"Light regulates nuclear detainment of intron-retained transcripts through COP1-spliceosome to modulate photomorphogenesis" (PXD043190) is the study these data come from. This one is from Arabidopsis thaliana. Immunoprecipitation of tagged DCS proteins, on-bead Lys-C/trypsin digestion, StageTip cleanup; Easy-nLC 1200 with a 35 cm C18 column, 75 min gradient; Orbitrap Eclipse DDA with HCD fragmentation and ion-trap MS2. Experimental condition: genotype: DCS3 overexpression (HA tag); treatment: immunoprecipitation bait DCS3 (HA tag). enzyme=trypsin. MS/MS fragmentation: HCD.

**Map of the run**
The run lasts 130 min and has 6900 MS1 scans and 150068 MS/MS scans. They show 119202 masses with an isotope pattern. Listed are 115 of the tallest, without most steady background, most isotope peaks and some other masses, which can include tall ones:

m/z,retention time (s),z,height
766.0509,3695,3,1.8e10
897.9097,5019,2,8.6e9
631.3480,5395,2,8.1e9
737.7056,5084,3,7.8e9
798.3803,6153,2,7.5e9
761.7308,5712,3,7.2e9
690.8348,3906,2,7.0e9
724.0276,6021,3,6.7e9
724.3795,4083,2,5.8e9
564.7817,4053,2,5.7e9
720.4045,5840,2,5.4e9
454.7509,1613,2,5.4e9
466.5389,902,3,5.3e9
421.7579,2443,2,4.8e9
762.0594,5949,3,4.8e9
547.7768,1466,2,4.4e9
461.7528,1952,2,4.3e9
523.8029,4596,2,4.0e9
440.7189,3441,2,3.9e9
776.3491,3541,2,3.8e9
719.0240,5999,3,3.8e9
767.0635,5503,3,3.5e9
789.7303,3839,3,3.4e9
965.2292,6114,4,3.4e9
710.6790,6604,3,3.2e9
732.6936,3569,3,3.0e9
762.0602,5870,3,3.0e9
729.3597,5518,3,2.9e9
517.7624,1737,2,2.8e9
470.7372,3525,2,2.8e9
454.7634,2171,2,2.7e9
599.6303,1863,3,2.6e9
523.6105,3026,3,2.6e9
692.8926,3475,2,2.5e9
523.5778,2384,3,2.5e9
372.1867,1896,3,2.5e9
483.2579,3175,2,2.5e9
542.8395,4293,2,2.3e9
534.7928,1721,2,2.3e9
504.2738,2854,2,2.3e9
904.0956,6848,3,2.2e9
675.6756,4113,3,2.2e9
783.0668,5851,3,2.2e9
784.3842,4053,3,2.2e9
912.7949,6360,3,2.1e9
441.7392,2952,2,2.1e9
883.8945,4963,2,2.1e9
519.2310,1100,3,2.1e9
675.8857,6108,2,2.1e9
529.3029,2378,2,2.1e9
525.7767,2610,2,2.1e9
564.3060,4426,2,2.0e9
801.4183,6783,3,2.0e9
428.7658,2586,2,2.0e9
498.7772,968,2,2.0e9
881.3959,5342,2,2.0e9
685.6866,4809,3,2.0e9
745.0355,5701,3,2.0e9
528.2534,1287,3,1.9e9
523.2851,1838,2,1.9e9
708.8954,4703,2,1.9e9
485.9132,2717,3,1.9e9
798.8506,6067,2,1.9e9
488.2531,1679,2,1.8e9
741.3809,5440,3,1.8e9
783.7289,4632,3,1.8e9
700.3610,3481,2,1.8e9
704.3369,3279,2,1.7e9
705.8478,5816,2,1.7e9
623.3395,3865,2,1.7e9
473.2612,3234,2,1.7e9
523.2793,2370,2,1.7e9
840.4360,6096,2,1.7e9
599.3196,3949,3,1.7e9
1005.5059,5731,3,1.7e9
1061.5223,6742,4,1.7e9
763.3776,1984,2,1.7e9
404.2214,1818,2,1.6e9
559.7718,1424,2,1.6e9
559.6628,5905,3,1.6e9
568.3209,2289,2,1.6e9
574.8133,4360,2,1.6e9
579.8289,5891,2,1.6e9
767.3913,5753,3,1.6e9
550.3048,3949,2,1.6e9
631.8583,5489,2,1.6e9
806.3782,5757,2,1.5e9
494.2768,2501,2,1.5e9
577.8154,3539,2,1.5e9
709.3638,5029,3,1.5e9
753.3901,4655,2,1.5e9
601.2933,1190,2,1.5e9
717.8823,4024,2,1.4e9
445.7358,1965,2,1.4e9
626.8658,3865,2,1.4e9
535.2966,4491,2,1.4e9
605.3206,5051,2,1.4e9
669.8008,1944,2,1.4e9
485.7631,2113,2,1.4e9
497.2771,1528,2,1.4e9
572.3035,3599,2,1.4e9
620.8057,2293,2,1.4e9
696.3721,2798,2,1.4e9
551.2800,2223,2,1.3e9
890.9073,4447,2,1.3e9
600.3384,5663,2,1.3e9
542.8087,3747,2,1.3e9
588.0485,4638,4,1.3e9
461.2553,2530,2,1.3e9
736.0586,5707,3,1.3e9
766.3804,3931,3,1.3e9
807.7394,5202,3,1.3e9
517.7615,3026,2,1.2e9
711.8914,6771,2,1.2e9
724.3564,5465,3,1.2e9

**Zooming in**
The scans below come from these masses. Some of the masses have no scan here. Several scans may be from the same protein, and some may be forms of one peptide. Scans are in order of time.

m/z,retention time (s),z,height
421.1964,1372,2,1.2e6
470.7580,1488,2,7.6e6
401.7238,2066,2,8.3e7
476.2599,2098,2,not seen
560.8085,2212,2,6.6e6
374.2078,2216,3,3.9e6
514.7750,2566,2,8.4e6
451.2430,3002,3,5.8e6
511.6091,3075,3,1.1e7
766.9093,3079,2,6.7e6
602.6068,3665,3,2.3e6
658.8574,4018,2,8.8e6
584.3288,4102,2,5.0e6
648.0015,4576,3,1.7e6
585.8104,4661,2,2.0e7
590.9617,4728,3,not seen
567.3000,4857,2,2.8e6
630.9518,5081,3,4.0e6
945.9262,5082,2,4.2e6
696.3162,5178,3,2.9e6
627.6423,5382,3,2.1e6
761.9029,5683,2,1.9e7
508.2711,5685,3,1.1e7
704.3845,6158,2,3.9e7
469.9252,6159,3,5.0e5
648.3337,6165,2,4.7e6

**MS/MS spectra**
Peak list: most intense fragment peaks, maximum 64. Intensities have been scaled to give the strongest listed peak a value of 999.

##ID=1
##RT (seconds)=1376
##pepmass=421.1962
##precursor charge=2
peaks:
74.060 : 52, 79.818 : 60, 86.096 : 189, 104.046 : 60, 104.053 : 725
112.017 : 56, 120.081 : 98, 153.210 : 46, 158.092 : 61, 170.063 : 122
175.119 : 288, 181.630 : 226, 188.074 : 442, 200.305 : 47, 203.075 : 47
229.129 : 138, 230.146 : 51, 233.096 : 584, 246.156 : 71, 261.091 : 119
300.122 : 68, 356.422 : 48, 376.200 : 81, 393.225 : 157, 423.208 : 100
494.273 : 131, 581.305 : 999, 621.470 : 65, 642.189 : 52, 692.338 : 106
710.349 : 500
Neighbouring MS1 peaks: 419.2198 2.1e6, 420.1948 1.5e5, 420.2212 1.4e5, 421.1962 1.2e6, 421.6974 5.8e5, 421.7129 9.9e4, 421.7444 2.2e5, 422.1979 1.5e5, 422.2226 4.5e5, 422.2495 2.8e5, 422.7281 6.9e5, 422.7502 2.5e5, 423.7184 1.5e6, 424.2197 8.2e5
Possible peptides:
#1 MESTFAR | almost certain, 99%
Protein: Assimilatory sulfite reductase (ferredoxin), chloroplastic (SIR, Q9LZ66)
What each peak is: 74.06 -> immonium T; 104.05 -> immonium M; 120.08 -> immonium F; 158.09 -> y1-NH3; 175.12 -> y1; 229.13 -> y2-NH3; 233.10 -> a2; 246.16 -> y2; 261.09 -> b2; 376.20 -> y3-NH3; 393.23 -> y3; 494.27 -> y4; 581.31 -> y5; 692.34 -> y6-H2O; 710.35 -> y6

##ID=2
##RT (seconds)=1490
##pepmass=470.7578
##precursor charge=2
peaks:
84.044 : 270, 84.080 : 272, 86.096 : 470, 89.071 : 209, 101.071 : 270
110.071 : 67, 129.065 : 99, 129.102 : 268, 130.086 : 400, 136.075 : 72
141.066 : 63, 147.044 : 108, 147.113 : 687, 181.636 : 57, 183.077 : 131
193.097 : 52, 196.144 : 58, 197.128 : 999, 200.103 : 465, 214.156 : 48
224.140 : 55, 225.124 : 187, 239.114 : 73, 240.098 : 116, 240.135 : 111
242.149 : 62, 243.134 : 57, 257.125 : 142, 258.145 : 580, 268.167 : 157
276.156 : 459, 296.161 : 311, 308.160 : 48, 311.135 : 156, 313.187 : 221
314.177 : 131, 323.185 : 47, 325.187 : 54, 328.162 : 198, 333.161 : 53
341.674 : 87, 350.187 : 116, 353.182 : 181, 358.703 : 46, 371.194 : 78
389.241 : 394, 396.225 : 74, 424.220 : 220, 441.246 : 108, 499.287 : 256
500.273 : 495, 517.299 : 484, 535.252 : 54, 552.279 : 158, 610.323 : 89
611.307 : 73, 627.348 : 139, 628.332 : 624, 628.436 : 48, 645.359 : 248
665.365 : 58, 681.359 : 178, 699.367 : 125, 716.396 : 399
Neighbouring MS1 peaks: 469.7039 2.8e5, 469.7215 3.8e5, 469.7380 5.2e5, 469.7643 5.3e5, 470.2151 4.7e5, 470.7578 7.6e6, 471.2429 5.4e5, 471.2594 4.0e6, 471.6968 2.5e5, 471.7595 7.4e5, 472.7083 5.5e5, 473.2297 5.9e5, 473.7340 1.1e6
Possible peptides:
#1 LEATHLEK | about even, 60%
Protein: Protein CTR9 homolog (VIP6, B5X0I6), if the peptide is right
What each peak is: 84.04 -> immonium E-H2O; 84.08 -> immonium K-NH3; 86.10 -> immonium L/I; 110.07 -> immonium H; 129.10 -> y1-H2O; 130.09 -> y1-NH3; 147.11 -> y1; 225.12 -> b2-H2O; 243.13 -> b2; 258.15 -> y2-H2O; 276.16 -> y2; 296.16 -> b3-H2O; 389.24 -> y3; 552.28 -> b5; 610.32 -> y5-NH3; 627.35 -> y5; 665.37 -> b6; 681.36 -> y6-NH3

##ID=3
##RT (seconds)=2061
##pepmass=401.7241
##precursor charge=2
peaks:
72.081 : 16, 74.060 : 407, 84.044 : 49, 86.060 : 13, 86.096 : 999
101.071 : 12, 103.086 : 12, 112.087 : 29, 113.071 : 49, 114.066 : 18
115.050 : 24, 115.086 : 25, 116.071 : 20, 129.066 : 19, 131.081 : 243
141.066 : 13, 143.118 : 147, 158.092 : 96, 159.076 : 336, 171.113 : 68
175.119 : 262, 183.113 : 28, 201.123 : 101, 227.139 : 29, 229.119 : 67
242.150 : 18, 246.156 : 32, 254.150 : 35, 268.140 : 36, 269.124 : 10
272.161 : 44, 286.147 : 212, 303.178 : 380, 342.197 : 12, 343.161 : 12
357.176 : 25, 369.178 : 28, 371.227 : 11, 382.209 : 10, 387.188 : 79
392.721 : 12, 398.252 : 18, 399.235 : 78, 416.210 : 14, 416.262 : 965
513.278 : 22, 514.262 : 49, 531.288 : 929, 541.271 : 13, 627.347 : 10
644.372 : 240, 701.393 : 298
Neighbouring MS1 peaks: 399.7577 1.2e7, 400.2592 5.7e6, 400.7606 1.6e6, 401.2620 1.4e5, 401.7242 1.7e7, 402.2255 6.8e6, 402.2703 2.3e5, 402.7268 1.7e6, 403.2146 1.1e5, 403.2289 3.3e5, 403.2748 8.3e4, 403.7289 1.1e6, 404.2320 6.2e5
Possible peptides:
#1 GLTDLQR | more likely than not, 75%
Protein: Protein NRT1/ PTR FAMILY 8.5 (NPF8.5, Q93Z20), if the peptide is right
What each peak is: 74.06 -> immonium T; 84.04 -> immonium Q-NH3; 86.10 -> immonium L/I; 101.07 -> immonium Q; 112.09 -> immonium R-NH3; 143.12 -> a2; 158.09 -> y1-NH3; 171.11 -> b2; 175.12 -> y1; 201.12 -> int(DL-CO); 229.12 -> int(DL); 242.15 -> int(LQ); 254.15 -> b3-H2O; 272.16 -> b3; 303.18 -> y2; 357.18 -> int(DLQ); 369.18 -> b4-H2O; 387.19 -> b4; 392.72 -> precursor-H2O++; 398.25 -> y3-H2O; 399.24 -> y3-NH3; 416.26 -> y3; 513.28 -> y4-H2O; 514.26 -> y4-NH3; 531.29 -> y4

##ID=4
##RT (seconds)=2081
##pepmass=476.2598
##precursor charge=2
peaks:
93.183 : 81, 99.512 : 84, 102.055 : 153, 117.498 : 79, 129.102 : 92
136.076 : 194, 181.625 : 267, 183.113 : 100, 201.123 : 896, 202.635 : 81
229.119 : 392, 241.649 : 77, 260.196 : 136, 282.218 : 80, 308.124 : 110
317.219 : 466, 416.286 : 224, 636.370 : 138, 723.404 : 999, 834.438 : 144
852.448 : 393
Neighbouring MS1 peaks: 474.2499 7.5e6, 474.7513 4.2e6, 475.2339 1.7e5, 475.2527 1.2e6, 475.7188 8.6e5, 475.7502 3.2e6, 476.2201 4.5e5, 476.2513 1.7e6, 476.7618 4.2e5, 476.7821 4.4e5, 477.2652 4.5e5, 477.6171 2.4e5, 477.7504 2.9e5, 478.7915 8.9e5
Possible peptides:
#1 VESGYVGLK | almost certain, 99%
Protein: Mannosyl-oligosaccharide 1,2-alpha-mannosidase MNS1 (MNS1, Q9C512)
What each peak is: 102.06 -> immonium E; 129.10 -> y1-H2O; 136.08 -> immonium Y; 201.12 -> a2; 229.12 -> b2; 260.20 -> y2; 308.12 -> int(SGY); 317.22 -> y3; 416.29 -> y4; 636.37 -> y6; 723.40 -> y7; 834.44 -> y8-H2O; 852.45 -> y8

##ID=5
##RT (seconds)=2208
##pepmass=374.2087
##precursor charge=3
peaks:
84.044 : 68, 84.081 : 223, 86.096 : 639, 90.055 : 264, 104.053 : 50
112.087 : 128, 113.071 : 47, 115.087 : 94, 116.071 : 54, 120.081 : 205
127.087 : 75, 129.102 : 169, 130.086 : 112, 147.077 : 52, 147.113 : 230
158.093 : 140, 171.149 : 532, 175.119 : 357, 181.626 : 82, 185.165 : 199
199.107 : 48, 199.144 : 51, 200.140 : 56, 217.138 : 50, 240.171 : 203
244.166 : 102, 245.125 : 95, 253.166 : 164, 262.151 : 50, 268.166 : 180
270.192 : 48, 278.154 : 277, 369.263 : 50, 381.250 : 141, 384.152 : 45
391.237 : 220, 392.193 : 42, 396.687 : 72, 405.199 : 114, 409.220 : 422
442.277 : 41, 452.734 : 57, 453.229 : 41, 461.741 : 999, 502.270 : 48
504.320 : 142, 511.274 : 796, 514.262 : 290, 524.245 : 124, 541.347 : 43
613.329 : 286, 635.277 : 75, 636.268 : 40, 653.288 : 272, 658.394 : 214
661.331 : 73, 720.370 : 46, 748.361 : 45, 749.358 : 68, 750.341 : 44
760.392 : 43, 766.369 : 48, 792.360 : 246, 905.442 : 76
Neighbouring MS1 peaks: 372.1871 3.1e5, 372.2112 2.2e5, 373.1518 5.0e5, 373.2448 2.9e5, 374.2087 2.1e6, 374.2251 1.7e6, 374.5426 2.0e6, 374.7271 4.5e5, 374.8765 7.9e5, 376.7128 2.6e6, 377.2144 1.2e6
Possible peptides:
#1 VVIREDFSR | almost certain, 99%
Protein: Glutamate decarboxylase 2 (GAD2, Q42472) (or a close relative)
What each peak is: 84.04 -> immonium E-H2O; 86.10 -> immonium L/I; 112.09 -> immonium R-NH3; 120.08 -> immonium F; 158.09 -> y1-NH3; 171.15 -> a2; 175.12 -> y1; 199.14 -> b2; 245.13 -> y2-NH3; 262.15 -> y2; 270.19 -> int(IR); 369.26 -> int(VIR); 392.19 -> y3-NH3; 396.69 -> y6-NH3++; 405.20 -> y6++; 409.22 -> y3; 452.73 -> y7-H2O++; 453.23 -> y7-NH3++; 461.74 -> y7++; 502.27 -> y8-H2O++; 511.27 -> y8++; 514.26 -> int(IRED); 524.25 -> y4; 635.28 -> y5-H2O; 636.27 -> y5-NH3; 653.29 -> y5; 792.36 -> y6-NH3; 905.44 -> y7-NH3

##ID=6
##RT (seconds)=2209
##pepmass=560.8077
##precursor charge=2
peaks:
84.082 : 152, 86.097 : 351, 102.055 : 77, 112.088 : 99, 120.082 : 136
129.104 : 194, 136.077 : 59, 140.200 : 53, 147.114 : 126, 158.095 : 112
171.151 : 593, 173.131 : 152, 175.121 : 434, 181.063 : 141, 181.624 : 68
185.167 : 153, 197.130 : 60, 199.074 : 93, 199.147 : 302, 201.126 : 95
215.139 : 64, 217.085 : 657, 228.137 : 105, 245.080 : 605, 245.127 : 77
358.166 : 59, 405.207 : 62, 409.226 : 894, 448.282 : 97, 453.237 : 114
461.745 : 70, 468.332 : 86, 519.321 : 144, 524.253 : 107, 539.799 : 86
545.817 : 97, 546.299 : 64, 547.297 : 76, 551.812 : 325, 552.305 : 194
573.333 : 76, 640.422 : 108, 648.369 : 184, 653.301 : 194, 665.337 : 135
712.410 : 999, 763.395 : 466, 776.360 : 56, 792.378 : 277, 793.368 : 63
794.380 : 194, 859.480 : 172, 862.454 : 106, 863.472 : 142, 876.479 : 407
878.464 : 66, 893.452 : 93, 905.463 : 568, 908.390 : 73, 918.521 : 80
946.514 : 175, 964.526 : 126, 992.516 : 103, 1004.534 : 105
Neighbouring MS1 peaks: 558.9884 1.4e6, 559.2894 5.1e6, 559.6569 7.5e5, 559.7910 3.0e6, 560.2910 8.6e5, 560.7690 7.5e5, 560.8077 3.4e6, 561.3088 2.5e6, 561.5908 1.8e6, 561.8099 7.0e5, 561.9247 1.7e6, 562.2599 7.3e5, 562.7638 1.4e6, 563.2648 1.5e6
Same neutral mass as scan 5, in a different charge state and at about the same time. Shared peaks include scan 5's b2, y1, y3, y4, y5, y6++ and y7++.
Possible peptides:
#1 VVIREDFSR | almost certain, 99%
Protein: Glutamate decarboxylase 2 (GAD2, Q42472) (or a close relative)
What each peak is: 86.10 -> immonium L/I; 102.06 -> immonium E; 112.09 -> immonium R-NH3; 120.08 -> immonium F; 158.10 -> y1-NH3; 171.15 -> a2; 175.12 -> y1; 199.15 -> b2; 217.09 -> int(ED-CO); 245.08 -> int(ED); 245.13 -> y2-NH3; 405.21 -> y6++; 409.23 -> y3; 453.24 -> y7-NH3++; 461.75 -> y7++; 468.33 -> b4; 524.25 -> y4; 551.81 -> precursor-H2O++; 552.31 -> precursor-NH3++; 653.30 -> y5; 712.41 -> b6; 792.38 -> y6-NH3; 859.48 -> b7; 905.46 -> y7-NH3; 918.52 -> a8; 946.51 -> b8; 1004.53 -> y8-NH3

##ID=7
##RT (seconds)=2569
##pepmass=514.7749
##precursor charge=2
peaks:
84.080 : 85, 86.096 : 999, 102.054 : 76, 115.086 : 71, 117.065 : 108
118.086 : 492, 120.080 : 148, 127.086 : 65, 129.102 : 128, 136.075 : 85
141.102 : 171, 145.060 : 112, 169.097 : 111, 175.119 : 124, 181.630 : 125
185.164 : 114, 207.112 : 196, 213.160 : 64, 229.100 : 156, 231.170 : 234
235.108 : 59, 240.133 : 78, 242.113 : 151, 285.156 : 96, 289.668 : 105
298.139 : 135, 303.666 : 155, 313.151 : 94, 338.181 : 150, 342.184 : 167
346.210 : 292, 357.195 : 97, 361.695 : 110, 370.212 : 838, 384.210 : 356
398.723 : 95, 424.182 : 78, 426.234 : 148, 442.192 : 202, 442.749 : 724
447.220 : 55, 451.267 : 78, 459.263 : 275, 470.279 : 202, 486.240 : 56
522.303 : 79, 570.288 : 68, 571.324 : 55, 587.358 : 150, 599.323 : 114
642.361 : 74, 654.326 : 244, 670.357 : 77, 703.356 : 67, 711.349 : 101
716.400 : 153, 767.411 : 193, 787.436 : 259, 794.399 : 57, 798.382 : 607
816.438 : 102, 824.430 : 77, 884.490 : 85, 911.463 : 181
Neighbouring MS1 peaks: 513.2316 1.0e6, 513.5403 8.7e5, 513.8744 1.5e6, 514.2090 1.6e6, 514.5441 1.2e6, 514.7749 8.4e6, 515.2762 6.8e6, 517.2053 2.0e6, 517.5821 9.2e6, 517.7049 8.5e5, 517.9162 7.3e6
Possible peptides:
#1 SGPAEKPMIV | almost certain, 99%
Protein: Heat shock 70 kDa protein 3 (HSP70-3, O65719)
What each peak is: 84.08 -> immonium K-NH3; 86.10 -> immonium L/I; 102.05 -> immonium E; 117.07 -> a2; 118.09 -> y1; 141.10 -> int(PA-CO); 145.06 -> b2; 169.10 -> int(PA); 213.16 -> y2-H2O; 229.10 -> int(PM); 231.17 -> y2; 242.11 -> b3; 285.16 -> a4; 298.14 -> int(PAE); 313.15 -> b4; 342.18 -> int(PMI); 357.20 -> int(KPM); 424.18 -> b5-H2O; 426.23 -> int(PAEK); 442.19 -> b5; 442.75 -> y8++; 459.26 -> y4; 470.28 -> int(KPMI); 486.24 -> int(EKPM); 570.29 -> b6; 587.36 -> y5; 654.33 -> int(PAEKPM); 716.40 -> y6; 787.44 -> y7; 798.38 -> b8; 884.49 -> y8; 911.46 -> b9

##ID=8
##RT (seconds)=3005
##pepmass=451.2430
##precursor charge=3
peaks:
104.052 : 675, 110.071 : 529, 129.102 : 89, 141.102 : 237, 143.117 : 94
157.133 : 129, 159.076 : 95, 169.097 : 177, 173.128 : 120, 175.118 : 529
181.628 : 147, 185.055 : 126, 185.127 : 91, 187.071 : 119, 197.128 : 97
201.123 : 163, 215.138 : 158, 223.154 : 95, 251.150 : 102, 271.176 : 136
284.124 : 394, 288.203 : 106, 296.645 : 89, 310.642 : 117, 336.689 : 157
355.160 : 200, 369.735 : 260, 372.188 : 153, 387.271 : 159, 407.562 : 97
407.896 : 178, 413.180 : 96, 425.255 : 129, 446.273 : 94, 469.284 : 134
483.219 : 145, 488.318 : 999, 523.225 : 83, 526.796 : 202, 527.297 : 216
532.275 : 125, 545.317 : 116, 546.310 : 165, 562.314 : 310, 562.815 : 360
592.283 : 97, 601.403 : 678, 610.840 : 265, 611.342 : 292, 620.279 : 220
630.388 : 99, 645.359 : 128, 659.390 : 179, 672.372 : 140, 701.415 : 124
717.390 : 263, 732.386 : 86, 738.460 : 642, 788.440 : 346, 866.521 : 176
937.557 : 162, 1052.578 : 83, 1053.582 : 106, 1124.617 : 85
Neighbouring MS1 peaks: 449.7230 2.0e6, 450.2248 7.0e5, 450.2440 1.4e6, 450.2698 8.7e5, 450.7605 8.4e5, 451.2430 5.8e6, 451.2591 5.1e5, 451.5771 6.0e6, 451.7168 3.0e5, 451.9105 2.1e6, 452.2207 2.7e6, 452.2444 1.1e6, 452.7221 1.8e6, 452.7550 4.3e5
Possible peptides:
#1 MPADAQHITVLR | almost certain, 99%
Protein: Glutamate decarboxylase 2 (GAD2, Q42472)
What each peak is: 104.05 -> immonium M; 110.07 -> immonium H; 141.10 -> int(PA-CO); 159.08 -> int(AD-CO); 169.10 -> int(PA); 173.13 -> int(TV-CO); 175.12 -> y1; 187.07 -> int(AD); 197.13 -> int(IT-H2O); 201.12 -> int(TV); 215.14 -> int(IT); 223.15 -> int(HI-CO); 251.15 -> int(HI); 271.18 -> y2-NH3; 284.12 -> int(PAD); 288.20 -> y2; 355.16 -> int(PADA); 369.74 -> y6++; 387.27 -> y3; 407.56 -> y11+++; 425.26 -> y7-NH3++; 469.28 -> y8++; 483.22 -> int(PADAQ); 488.32 -> y4; 526.80 -> y9++; 527.30 -> y9++ isotope; 562.31 -> y10++; 562.82 -> y10++ isotope; 601.40 -> y5; 610.84 -> y11++; 611.34 -> y11++ isotope; 620.28 -> int(PADAQH); 738.46 -> y6; 866.52 -> y7; 937.56 -> y8; 1052.58 -> y9; 1053.58 -> y9 isotope

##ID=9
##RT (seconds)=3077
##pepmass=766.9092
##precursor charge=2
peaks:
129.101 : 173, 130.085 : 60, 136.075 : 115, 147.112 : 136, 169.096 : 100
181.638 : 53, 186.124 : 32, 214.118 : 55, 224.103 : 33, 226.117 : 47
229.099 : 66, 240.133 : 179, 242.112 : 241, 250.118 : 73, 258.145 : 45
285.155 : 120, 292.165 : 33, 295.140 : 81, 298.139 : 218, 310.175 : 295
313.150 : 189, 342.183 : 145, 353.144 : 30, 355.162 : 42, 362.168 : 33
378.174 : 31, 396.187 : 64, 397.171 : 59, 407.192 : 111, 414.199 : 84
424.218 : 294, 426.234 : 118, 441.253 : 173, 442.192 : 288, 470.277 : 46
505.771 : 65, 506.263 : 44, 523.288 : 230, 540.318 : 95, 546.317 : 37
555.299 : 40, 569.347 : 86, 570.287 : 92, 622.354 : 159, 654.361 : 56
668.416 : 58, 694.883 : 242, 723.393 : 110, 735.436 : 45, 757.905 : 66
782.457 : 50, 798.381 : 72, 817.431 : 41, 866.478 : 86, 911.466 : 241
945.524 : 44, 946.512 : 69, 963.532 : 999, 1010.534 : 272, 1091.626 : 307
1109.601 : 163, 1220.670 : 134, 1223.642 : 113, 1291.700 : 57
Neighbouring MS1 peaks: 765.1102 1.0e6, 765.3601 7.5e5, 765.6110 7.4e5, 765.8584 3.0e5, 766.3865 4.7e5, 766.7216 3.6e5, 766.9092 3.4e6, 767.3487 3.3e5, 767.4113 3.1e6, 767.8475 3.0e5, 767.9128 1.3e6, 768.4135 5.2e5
Relative to scan 7, this peptide measures about 504.27 Da heavier. The peaks in common include scan 7's b3, b4, b5, b6, b8 and b9. Moved by the same mass: scan 7's y1 to 622.35 (y5 here), y2 to 735.44 (y6 here), y4 to 963.53 (y8 here), y5 to 1091.63 (y9 here), y6 to 1220.67 (y10 here).
Possible peptides:
#1 SGPAEKPMIVVNYK | almost certain, 99%
Protein: Heat shock 70 kDa protein 3 (HSP70-3, O65719)
What each peak is: 129.10 -> y1-H2O; 130.09 -> y1-NH3; 136.08 -> immonium Y; 147.11 -> y1; 169.10 -> int(PA); 214.12 -> a3; 224.10 -> b3-H2O; 226.12 -> int(GPA); 229.10 -> int(PM); 240.13 -> int(EK-H2O); 242.11 -> b3; 258.15 -> int(EK); 285.16 -> a4; 292.17 -> y2-H2O; 295.14 -> b4-H2O; 298.14 -> int(PAE); 310.18 -> y2; 313.15 -> b4; 342.18 -> int(PMI); 355.16 -> int(GPAE); 407.19 -> y3-NH3; 414.20 -> a5; 424.22 -> y3; 426.23 -> int(PAEK); 441.25 -> int(PMIV); 442.19 -> b5; 470.28 -> int(KPMI); 505.77 -> b10++; 506.26 -> y4-NH3; 523.29 -> y4; 540.32 -> int(PMIVV); 546.32 -> y9++; 555.30 -> b11++; 570.29 -> b6; 622.35 -> y5; 654.36 -> int(PMIVVN); 694.88 -> y12++; 723.39 -> y13++; 735.44 -> y6; 757.91 -> precursor-H2O++; 798.38 -> b8; 866.48 -> y7; 911.47 -> b9; 946.51 -> y8-NH3; 963.53 -> y8; 1010.53 -> b10; 1091.63 -> y9; 1109.60 -> b11; 1220.67 -> y10; 1223.64 -> b12; 1291.70 -> y11

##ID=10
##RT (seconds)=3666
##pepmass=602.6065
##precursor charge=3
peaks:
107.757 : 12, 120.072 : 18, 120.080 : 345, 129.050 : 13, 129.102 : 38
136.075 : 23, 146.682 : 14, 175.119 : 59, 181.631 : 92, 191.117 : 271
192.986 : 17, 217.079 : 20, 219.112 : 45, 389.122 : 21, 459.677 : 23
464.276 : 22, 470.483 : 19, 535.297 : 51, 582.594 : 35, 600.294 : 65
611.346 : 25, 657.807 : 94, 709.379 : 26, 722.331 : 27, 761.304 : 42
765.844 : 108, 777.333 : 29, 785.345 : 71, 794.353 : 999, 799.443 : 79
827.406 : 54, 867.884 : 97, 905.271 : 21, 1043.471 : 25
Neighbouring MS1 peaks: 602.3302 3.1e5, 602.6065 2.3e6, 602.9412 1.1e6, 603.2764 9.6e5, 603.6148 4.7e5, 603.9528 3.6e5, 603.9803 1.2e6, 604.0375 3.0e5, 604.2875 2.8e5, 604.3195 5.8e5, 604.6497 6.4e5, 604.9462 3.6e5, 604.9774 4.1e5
Possible peptides:
#1 AFGSEDRTDYENFVR | almost certain, 99%
Protein: Protein SHOOT GRAVITROPISM 6 (SGR6, F4IP13)
What each peak is: 120.08 -> immonium F; 136.08 -> immonium Y; 175.12 -> y1; 191.12 -> a2; 217.08 -> int(SE); 219.11 -> b2; 535.30 -> y4; 600.29 -> y9++; 657.81 -> y10++; 722.33 -> y11++; 765.84 -> y12++; 785.35 -> y13-H2O++; 794.35 -> y13++; 827.41 -> y6; 867.88 -> y14++; 1043.47 -> y8

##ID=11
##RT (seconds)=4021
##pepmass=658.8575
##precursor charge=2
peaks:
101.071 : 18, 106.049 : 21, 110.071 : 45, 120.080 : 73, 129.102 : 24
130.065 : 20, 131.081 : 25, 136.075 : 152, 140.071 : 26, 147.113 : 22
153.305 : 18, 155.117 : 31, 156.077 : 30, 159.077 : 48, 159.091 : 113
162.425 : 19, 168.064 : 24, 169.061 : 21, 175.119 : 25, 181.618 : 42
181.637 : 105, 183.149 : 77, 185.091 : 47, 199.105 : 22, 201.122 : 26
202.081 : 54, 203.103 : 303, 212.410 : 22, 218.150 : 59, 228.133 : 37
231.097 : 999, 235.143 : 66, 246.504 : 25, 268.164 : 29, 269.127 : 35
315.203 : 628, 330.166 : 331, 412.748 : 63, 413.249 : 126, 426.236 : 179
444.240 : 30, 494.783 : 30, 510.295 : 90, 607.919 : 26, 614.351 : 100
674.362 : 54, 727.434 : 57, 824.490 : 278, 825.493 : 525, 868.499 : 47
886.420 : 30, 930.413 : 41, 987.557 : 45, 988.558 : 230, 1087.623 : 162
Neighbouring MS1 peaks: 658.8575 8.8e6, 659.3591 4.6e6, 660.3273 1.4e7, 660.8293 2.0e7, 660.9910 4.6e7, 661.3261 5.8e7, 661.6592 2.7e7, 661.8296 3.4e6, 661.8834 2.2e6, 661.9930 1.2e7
Possible peptides: unknown

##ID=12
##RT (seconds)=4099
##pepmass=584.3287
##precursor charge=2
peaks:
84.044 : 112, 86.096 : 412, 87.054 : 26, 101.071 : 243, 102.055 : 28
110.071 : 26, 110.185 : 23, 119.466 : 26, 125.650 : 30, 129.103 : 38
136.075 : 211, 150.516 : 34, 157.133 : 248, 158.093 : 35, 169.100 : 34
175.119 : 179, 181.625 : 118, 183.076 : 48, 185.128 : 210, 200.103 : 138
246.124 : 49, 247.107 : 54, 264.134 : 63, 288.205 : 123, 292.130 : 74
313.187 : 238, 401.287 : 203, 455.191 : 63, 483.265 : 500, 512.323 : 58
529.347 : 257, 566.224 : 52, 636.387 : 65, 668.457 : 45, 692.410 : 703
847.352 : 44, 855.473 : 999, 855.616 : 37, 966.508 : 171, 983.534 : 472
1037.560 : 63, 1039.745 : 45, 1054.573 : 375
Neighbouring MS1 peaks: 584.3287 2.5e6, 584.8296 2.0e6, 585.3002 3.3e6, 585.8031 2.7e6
Possible peptides:
#1 IAQYYQLIR | almost certain, 99%
Protein: Glutamate decarboxylase 2 (GAD2, Q42472) (or a close relative)
What each peak is: 84.04 -> immonium Q-NH3; 86.10 -> immonium L/I; 101.07 -> immonium Q; 136.08 -> immonium Y; 157.13 -> a2; 158.09 -> y1-NH3; 175.12 -> y1; 185.13 -> b2; 200.10 -> int(AQ); 264.13 -> int(QY-CO); 288.21 -> y2; 292.13 -> int(QY); 313.19 -> b3; 401.29 -> y3; 455.19 -> int(QYY); 512.32 -> y4-NH3; 529.35 -> y4; 692.41 -> y5; 855.47 -> y6; 966.51 -> y7-NH3; 983.53 -> y7; 1054.57 -> y8

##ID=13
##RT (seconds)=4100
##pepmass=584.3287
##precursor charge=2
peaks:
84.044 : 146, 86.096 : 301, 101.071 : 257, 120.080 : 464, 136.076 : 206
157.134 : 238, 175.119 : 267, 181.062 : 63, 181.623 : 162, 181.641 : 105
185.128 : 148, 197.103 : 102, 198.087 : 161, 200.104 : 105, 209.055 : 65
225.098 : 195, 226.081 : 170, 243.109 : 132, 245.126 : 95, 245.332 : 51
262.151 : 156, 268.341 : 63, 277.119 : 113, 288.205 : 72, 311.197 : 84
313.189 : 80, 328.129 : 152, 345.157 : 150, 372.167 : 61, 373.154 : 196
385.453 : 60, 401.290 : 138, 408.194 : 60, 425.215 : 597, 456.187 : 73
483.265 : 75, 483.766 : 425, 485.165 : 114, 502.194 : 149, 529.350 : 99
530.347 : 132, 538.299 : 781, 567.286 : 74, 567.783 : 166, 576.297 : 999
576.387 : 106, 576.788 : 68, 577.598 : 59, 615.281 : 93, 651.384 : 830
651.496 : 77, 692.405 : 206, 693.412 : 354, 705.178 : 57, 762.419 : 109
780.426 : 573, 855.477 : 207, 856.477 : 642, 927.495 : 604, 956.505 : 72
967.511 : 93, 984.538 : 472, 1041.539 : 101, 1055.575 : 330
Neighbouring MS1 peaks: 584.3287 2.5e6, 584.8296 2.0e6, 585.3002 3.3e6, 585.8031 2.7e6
Same precursor as scan 12 and at about the same time. Shared peaks include scan 12's b2, b3, y1, y2, y3, y4, y5 and y6.
Possible peptides:
#1 IAQYYQLIR | highly likely, 90%
Protein: Glutamate decarboxylase 2 (GAD2, Q42472) (or a close relative)
What each peak is: 84.04 -> immonium Q-NH3; 86.10 -> immonium L/I; 101.07 -> immonium Q; 136.08 -> immonium Y; 157.13 -> a2; 175.12 -> y1; 185.13 -> b2; 288.21 -> y2; 313.19 -> b3; 401.29 -> y3; 483.77 -> y7-NH3++; 529.35 -> y4; 692.41 -> y5; 855.48 -> y6

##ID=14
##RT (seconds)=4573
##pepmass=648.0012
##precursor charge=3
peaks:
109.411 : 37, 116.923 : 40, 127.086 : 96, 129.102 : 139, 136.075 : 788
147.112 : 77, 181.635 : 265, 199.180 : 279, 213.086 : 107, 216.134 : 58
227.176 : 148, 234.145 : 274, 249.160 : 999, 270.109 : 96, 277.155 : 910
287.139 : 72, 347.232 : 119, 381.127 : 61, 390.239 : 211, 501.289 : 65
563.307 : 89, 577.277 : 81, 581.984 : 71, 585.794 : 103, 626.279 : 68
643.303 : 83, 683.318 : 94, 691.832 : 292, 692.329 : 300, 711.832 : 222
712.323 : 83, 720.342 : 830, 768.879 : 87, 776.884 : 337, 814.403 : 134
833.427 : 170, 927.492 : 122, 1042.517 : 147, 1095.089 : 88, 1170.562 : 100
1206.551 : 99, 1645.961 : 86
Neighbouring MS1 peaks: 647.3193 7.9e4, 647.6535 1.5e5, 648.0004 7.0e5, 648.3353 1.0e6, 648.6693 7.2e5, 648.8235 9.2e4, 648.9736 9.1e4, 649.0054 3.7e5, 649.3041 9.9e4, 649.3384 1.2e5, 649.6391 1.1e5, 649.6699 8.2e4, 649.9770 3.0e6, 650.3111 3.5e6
Possible peptides:
#1 YLLLGPDQDLNHSEISK | almost certain, 99%
Protein: Pyridine nucleotide-disulfide oxidoreductase domain-containing protein 2 (At5g49555, A0A178UB47)
What each peak is: 129.10 -> y1-H2O; 136.08 -> immonium Y; 147.11 -> y1; 199.18 -> int(LL-CO); 213.09 -> int(PD); 216.13 -> y2-H2O; 227.18 -> int(LL); 234.15 -> y2; 249.16 -> a2; 270.11 -> int(GPD); 277.16 -> b2; 347.23 -> y3; 390.24 -> b3; 563.31 -> y5; 577.28 -> y10-NH3++; 585.79 -> y10++; 643.30 -> y11++; 683.32 -> y12-NH3++; 691.83 -> y12++; 692.33 -> y12++ isotope; 711.83 -> y13-NH3++; 720.34 -> y13++; 776.88 -> y14++; 814.40 -> y7; 833.43 -> y15++; 927.49 -> y8; 1042.52 -> y9; 1170.56 -> y10

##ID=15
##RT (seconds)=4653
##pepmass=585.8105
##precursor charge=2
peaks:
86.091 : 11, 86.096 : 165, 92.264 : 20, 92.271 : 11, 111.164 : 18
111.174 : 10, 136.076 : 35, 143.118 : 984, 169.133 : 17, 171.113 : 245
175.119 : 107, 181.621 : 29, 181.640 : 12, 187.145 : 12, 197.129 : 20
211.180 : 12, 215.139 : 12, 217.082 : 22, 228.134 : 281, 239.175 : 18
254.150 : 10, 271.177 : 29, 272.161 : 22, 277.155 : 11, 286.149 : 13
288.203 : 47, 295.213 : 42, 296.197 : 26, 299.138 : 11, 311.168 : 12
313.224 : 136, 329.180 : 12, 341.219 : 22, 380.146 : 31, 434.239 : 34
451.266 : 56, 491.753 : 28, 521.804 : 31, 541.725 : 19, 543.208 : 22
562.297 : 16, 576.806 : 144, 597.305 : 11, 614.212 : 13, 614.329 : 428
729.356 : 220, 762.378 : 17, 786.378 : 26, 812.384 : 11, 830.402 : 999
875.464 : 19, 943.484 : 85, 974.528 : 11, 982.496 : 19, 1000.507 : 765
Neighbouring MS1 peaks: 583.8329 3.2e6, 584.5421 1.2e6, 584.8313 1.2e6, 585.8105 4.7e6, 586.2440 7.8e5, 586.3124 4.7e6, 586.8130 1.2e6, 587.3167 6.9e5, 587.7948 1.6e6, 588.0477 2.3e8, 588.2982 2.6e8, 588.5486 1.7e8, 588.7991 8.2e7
Possible peptides: unidentified

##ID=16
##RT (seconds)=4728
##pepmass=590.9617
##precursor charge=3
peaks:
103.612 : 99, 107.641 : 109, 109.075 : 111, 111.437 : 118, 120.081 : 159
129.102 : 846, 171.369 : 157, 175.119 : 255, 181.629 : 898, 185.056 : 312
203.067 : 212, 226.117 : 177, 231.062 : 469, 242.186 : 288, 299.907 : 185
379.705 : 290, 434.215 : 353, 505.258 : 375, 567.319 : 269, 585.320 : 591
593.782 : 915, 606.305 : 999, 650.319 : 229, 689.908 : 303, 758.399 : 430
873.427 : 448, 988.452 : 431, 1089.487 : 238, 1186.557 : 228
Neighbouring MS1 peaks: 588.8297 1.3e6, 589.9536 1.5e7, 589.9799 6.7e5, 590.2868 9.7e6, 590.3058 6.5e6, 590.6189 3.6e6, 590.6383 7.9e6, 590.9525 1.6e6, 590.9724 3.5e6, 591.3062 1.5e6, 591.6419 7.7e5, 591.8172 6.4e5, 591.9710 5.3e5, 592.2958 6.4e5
Possible peptides: no peptide assigned

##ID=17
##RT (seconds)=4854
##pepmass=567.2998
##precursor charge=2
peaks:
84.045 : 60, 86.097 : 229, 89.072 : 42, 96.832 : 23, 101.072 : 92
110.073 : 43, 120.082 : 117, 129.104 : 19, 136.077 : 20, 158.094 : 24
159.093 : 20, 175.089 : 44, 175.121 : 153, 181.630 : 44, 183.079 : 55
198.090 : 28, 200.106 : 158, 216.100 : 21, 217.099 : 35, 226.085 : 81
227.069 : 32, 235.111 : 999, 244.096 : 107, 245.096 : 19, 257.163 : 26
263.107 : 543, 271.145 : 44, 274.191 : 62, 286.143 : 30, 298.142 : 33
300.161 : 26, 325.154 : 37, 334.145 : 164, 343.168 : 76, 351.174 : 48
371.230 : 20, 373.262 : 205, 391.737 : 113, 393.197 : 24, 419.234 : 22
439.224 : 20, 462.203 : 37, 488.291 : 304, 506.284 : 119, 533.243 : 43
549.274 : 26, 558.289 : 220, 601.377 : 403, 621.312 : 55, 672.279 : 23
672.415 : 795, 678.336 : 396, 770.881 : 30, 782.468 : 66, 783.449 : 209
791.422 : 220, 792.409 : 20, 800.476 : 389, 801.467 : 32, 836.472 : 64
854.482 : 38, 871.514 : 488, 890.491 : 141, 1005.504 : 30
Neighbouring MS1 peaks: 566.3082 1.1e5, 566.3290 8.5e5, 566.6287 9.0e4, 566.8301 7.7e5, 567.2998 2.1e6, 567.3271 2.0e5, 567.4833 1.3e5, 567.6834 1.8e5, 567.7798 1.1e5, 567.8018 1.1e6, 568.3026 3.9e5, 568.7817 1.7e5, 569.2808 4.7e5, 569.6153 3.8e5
Possible peptides:
#1 DFAQAIDVVR | almost certain, 99%
Protein: Presequence protease 1, chloroplastic/mitochondrial (PREP1, Q9LJL3)
What each peak is: 84.05 -> immonium Q-NH3; 86.10 -> immonium L/I; 101.07 -> immonium Q; 120.08 -> immonium F; 158.09 -> y1-NH3; 175.12 -> y1; 200.11 -> int(AQ); 235.11 -> a2; 245.10 -> b2-H2O; 257.16 -> y2-NH3; 263.11 -> b2; 271.15 -> int(AQA); 274.19 -> y2; 300.16 -> int(AID); 334.15 -> b3; 373.26 -> y3; 391.74 -> y7-H2O++; 462.20 -> b4; 488.29 -> y4; 533.24 -> b5; 601.38 -> y5; 672.42 -> y6; 782.47 -> y7-H2O; 783.45 -> y7-NH3; 800.48 -> y7; 854.48 -> y8-NH3; 871.51 -> y8

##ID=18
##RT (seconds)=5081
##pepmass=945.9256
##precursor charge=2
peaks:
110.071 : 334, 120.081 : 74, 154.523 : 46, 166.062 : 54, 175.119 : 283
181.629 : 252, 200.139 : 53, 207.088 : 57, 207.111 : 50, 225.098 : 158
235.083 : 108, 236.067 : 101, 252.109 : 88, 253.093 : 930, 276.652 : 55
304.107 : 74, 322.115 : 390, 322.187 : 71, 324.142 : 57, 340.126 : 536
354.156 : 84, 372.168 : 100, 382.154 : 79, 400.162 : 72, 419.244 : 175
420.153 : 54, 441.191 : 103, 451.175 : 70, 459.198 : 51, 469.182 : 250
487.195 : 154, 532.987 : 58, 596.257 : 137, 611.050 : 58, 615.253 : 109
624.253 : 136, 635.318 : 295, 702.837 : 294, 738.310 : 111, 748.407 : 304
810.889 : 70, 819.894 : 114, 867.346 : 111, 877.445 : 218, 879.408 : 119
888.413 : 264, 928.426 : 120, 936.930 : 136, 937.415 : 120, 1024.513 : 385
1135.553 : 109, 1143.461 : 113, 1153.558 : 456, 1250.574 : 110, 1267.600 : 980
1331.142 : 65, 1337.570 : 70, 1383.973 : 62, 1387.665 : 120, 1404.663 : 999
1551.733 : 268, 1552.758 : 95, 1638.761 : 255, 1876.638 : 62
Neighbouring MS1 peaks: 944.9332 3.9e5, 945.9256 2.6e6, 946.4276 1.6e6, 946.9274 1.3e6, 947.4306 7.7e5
Possible peptides:
#1 DHSFHNEFEISEMLR | almost certain, 99%
Protein: Glutamate decarboxylase 2 (GAD2, Q42472)
What each peak is: 110.07 -> immonium H; 120.08 -> immonium F; 175.12 -> y1; 225.10 -> a2; 235.08 -> b2-H2O; 252.11 -> int(HN); 253.09 -> b2; 322.12 -> b3-H2O; 340.13 -> b3; 354.16 -> int(HSF-H2O); 372.17 -> int(HSF); 419.24 -> y3; 459.20 -> a4; 469.18 -> b4-H2O; 487.20 -> b4; 596.26 -> a5; 624.25 -> b5; 635.32 -> y5; 702.84 -> y11++; 748.41 -> y6; 867.35 -> b7; 877.45 -> y7; 879.41 -> y14-H2O++; 888.41 -> y14++; 936.93 -> precursor-H2O++; 937.42 -> precursor-NH3++; 1024.51 -> y8; 1135.55 -> y9-H2O; 1143.46 -> b9; 1153.56 -> y9; 1250.57 -> y10-NH3; 1267.60 -> y10; 1404.66 -> y11; 1551.73 -> y12; 1638.76 -> y13

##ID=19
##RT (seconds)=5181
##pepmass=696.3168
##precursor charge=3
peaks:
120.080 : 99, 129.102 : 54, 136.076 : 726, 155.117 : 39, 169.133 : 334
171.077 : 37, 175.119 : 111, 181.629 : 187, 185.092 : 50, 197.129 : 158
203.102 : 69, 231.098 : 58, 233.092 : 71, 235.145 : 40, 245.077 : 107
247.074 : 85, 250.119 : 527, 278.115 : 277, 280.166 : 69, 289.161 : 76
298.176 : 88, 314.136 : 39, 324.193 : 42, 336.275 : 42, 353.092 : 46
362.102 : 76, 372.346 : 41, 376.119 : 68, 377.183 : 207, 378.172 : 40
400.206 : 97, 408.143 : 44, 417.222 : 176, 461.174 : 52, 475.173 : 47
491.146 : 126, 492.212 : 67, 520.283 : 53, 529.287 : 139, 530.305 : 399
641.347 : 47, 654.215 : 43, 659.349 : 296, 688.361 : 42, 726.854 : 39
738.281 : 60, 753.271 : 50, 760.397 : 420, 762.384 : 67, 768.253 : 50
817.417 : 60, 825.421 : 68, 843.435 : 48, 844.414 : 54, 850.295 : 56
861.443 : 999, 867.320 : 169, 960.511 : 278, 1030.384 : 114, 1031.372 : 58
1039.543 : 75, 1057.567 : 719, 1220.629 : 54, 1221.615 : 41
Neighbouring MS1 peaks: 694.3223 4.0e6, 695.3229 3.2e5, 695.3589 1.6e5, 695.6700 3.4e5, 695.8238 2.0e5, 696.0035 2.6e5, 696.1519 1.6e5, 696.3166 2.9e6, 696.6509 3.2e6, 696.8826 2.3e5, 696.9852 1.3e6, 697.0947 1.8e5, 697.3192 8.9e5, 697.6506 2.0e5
Possible peptides:
#1 NYVDMDEYPVTTELQNR | almost certain, 99%
Protein: Glutamate decarboxylase 2 (GAD2, Q42472) (or a close relative)
What each peak is: 136.08 -> immonium Y; 169.13 -> int(PV-CO); 175.12 -> y1; 185.09 -> int(TT-H2O); 197.13 -> int(PV); 203.10 -> int(TT); 231.10 -> int(TE); 245.08 -> int(DE); 247.07 -> int(DM); 250.12 -> a2; 278.12 -> b2; 280.17 -> int(PVT-H2O); 289.16 -> y2; 298.18 -> int(PVT); 362.10 -> int(DMD); 376.12 -> int(MDE); 377.18 -> b3; 408.14 -> int(DEY); 417.22 -> y3; 461.17 -> int(VDMD); 491.15 -> int(DMDE); 492.21 -> b4; 520.28 -> y9-H2O++; 529.29 -> y9++; 530.31 -> y4; 659.35 -> y5; 738.28 -> b6; 760.40 -> y6; 843.44 -> y7-H2O; 844.41 -> y7-NH3; 850.30 -> b7-NH3; 861.44 -> y7; 867.32 -> b7; 960.51 -> y8; 1030.38 -> b8; 1057.57 -> y9; 1220.63 -> y10

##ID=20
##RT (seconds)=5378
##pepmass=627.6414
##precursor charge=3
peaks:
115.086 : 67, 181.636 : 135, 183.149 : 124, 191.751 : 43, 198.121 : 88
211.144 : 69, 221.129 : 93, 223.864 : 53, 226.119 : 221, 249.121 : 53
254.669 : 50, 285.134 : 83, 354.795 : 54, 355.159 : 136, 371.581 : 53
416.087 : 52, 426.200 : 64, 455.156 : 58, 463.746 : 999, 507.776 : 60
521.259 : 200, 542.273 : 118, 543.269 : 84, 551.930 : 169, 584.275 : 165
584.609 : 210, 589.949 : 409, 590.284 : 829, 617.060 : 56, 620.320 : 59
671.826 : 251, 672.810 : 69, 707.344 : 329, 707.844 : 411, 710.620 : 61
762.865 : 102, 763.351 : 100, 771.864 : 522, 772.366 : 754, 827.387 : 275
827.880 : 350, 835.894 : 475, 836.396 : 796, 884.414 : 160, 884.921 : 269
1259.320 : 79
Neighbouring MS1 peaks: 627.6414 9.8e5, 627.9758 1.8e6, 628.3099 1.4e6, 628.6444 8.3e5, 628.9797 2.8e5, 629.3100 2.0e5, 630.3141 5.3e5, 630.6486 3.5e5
Possible peptides:
#1 LPQEASVDDLRDYFGR | almost certain, 99%
Protein: hypothetical protein (AT9943_LOCUS17721, A0A7G2F3V0)
What each peak is: 183.15 -> a2; 211.14 -> b2; 355.16 -> int(PQE); 426.20 -> int(PQEA); 463.75 -> y7++; 521.26 -> y8++; 542.27 -> y4; 589.95 -> y15+++; 590.28 -> y15+++ isotope; 671.83 -> y11++; 707.34 -> y12++; 707.84 -> y12++ isotope; 762.87 -> y13-H2O++; 763.35 -> y13-NH3++; 771.86 -> y13++; 772.37 -> y13++ isotope; 827.39 -> y14-NH3++; 835.89 -> y14++; 836.40 -> y14++ isotope; 884.41 -> y15++; 884.92 -> y15++ isotope

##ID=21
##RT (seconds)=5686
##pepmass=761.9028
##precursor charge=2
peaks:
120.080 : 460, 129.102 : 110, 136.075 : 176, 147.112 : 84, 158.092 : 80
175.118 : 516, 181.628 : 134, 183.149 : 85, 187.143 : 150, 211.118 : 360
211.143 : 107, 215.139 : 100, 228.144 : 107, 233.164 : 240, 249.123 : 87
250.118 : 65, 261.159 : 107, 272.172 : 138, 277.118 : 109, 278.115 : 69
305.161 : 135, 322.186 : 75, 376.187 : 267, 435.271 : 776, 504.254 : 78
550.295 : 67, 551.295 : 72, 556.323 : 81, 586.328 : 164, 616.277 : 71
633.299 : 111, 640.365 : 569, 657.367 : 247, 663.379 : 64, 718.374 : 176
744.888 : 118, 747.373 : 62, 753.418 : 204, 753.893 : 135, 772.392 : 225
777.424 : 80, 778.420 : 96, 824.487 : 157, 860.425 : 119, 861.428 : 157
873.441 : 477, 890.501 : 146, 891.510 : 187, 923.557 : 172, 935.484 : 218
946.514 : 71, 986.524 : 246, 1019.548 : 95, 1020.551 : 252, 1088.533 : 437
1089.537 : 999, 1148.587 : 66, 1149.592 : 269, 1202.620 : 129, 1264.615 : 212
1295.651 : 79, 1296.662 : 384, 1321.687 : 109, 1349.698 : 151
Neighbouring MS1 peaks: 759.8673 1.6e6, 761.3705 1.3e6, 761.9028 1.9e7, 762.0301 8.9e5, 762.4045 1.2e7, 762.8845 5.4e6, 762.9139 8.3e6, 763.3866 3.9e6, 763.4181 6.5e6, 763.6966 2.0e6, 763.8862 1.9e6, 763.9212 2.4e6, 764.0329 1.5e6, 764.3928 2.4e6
Possible peptides:
#1 ARFEELNIDLFR | almost certain, 99%
Protein: Heat shock 70 kDa protein 3 (HSP70-3, O65719)
What each peak is: 120.08 -> immonium F; 158.09 -> y1-NH3; 175.12 -> y1; 211.12 -> b2-NH3; 228.14 -> b2; 305.16 -> y2-NH3; 322.19 -> y2; 376.19 -> int(DLF); 435.27 -> y3; 504.25 -> b4; 550.30 -> y4; 616.28 -> b5-NH3; 633.30 -> b5; 663.38 -> y5; 777.42 -> y6; 860.43 -> b7; 890.50 -> y7; 1019.55 -> y8; 1088.53 -> b9; 1148.59 -> y9; 1295.65 -> y10

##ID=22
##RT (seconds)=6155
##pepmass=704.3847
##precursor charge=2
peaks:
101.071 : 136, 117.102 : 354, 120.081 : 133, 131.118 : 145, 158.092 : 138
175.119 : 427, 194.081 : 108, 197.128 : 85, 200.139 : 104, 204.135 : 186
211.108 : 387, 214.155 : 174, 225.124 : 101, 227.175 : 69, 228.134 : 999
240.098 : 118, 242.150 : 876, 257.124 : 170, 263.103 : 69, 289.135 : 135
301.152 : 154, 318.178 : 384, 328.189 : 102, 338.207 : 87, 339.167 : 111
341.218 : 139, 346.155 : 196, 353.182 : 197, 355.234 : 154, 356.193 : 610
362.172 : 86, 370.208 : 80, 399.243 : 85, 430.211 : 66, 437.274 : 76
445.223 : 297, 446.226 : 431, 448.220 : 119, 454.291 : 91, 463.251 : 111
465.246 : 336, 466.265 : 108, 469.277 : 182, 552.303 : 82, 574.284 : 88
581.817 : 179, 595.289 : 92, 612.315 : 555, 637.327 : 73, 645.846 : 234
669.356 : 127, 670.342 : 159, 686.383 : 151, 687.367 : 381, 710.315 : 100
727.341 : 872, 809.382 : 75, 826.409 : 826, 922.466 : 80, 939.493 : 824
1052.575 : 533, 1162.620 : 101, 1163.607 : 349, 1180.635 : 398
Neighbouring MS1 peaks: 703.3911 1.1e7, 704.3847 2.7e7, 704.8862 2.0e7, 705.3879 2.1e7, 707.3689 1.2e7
Possible peptides:
#1 VQQLLVDFFNGK | almost certain, 99%
Protein: Heat shock 70 kDa protein 3 (HSP70-3, O65719)
What each peak is: 101.07 -> immonium Q; 120.08 -> immonium F; 200.14 -> a2; 204.14 -> y2; 211.11 -> b2-NH3; 214.16 -> int(QL-CO); 227.18 -> int(LL); 228.13 -> b2; 242.15 -> int(QL); 257.12 -> int(QQ); 263.10 -> int(DF); 301.15 -> y3-NH3; 318.18 -> y3; 328.19 -> int(LVD); 339.17 -> b3-NH3; 355.23 -> int(QLL); 356.19 -> b3; 362.17 -> int(VDF); 370.21 -> int(QQL); 448.22 -> y4-NH3; 465.25 -> y4; 469.28 -> b4; 581.82 -> y10-H2O++; 595.29 -> y5-NH3; 612.32 -> y5; 645.85 -> y11-H2O++; 710.32 -> y6-NH3; 727.34 -> y6; 809.38 -> y7-NH3; 826.41 -> y7; 922.47 -> y8-NH3; 939.49 -> y8; 1052.58 -> y9; 1162.62 -> y10-H2O; 1163.61 -> y10-NH3; 1180.64 -> y10

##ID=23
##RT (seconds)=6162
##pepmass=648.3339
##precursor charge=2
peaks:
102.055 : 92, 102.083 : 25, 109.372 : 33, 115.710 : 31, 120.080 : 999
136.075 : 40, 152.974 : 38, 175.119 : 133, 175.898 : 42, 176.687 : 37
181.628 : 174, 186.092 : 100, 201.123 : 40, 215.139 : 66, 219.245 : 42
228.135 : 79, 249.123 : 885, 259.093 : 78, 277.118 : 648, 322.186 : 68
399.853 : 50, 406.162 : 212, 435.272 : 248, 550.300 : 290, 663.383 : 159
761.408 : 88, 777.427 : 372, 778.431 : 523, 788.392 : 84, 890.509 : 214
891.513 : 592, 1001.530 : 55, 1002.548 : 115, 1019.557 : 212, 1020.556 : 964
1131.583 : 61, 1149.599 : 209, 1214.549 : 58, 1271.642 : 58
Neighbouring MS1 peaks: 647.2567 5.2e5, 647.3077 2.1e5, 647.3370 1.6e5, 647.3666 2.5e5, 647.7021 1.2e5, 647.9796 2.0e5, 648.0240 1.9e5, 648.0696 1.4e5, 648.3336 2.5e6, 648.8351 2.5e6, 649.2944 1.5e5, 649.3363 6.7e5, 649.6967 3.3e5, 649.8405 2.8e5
Against scan 21, the neutral mass is about 227.14 Da lighter. Recurring here: scan 21's y1, y2, y3, y4, y5, y6, y7 and y8. Moved by the same mass: that scan's b4 to 277.12 (b2 here), b5 to 406.16 (b3 here).
Possible peptides:
#1 FEELNIDLFR | almost certain, 99%
Protein: Heat shock 70 kDa protein 3 (HSP70-3, O65719)
What each peak is: 102.06 -> immonium E; 120.08 -> immonium F; 175.12 -> y1; 228.14 -> int(LN); 249.12 -> a2; 259.09 -> int(EE); 277.12 -> b2; 322.19 -> y2; 406.16 -> b3; 435.27 -> y3; 550.30 -> y4; 663.38 -> y5; 777.43 -> y6; 890.51 -> y7; 1019.56 -> y8

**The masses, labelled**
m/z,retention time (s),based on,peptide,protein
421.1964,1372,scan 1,MESTFAR,SIR
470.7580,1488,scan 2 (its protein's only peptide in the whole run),LEATHLEK (uncertain),"VIP6, if the peptide is right (rests on one peptide)"
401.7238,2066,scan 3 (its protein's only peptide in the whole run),GLTDLQR (uncertain),"NPF8.5, if the peptide is right (rests on one peptide)"
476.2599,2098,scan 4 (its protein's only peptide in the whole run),VESGYVGLK,MNS1 (rests on one peptide)
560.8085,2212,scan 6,VVIREDFSR,GAD2 (or a close relative)
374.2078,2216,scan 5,VVIREDFSR,GAD2 (or a close relative)
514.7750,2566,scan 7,SGPAEKPMIV,HSP70-3
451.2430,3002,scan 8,MPADAQHITVLR,GAD2
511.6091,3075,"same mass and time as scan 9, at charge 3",SGPAEKPMIVVNYK,HSP70-3
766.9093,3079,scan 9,SGPAEKPMIVVNYK,HSP70-3
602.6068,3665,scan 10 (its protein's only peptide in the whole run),AFGSEDRTDYENFVR,SGR6 (rests on one peptide)
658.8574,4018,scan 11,unknown,-
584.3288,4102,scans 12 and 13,IAQYYQLIR,GAD2 (or a close relative)
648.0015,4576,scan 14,YLLLGPDQDLNHSEISK,Pyridine nucleotide-disulfide oxidoreductase domain-containing protein 2 (A0A178UB47)
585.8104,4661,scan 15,unknown,-
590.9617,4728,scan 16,unknown,-
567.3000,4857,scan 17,DFAQAIDVVR,PREP1
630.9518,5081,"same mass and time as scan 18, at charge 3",DHSFHNEFEISEMLR,GAD2
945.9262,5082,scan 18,DHSFHNEFEISEMLR,GAD2
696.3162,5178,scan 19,NYVDMDEYPVTTELQNR,GAD2 (or a close relative)
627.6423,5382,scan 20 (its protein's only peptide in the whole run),LPQEASVDDLRDYFGR,hypothetical protein (A0A7G2F3V0) (rests on one peptide)
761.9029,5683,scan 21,ARFEELNIDLFR,HSP70-3
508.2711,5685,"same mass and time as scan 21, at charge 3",ARFEELNIDLFR,HSP70-3
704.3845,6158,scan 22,VQQLLVDFFNGK,HSP70-3
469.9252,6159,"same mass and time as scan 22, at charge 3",VQQLLVDFFNGK,HSP70-3
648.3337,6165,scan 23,FEELNIDLFR,HSP70-3

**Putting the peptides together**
- Scans 5, 6, 8, 12, 13, 18 and 19: 5 peptides of Glutamate decarboxylase 2 (GAD2, Q42472). These scans cover residues 82-98, 325-333, 381-395 and 406-426 of its 494 residues. 3 of the peptides could also come from a close relative.
- Scans 7, 9, 21, 22 and 23: 5 peptides of Heat shock 70 kDa protein 3 (HSP70-3, O65719). These scans cover residues 99-112, 306-317 and 352-363 of its 649 residues.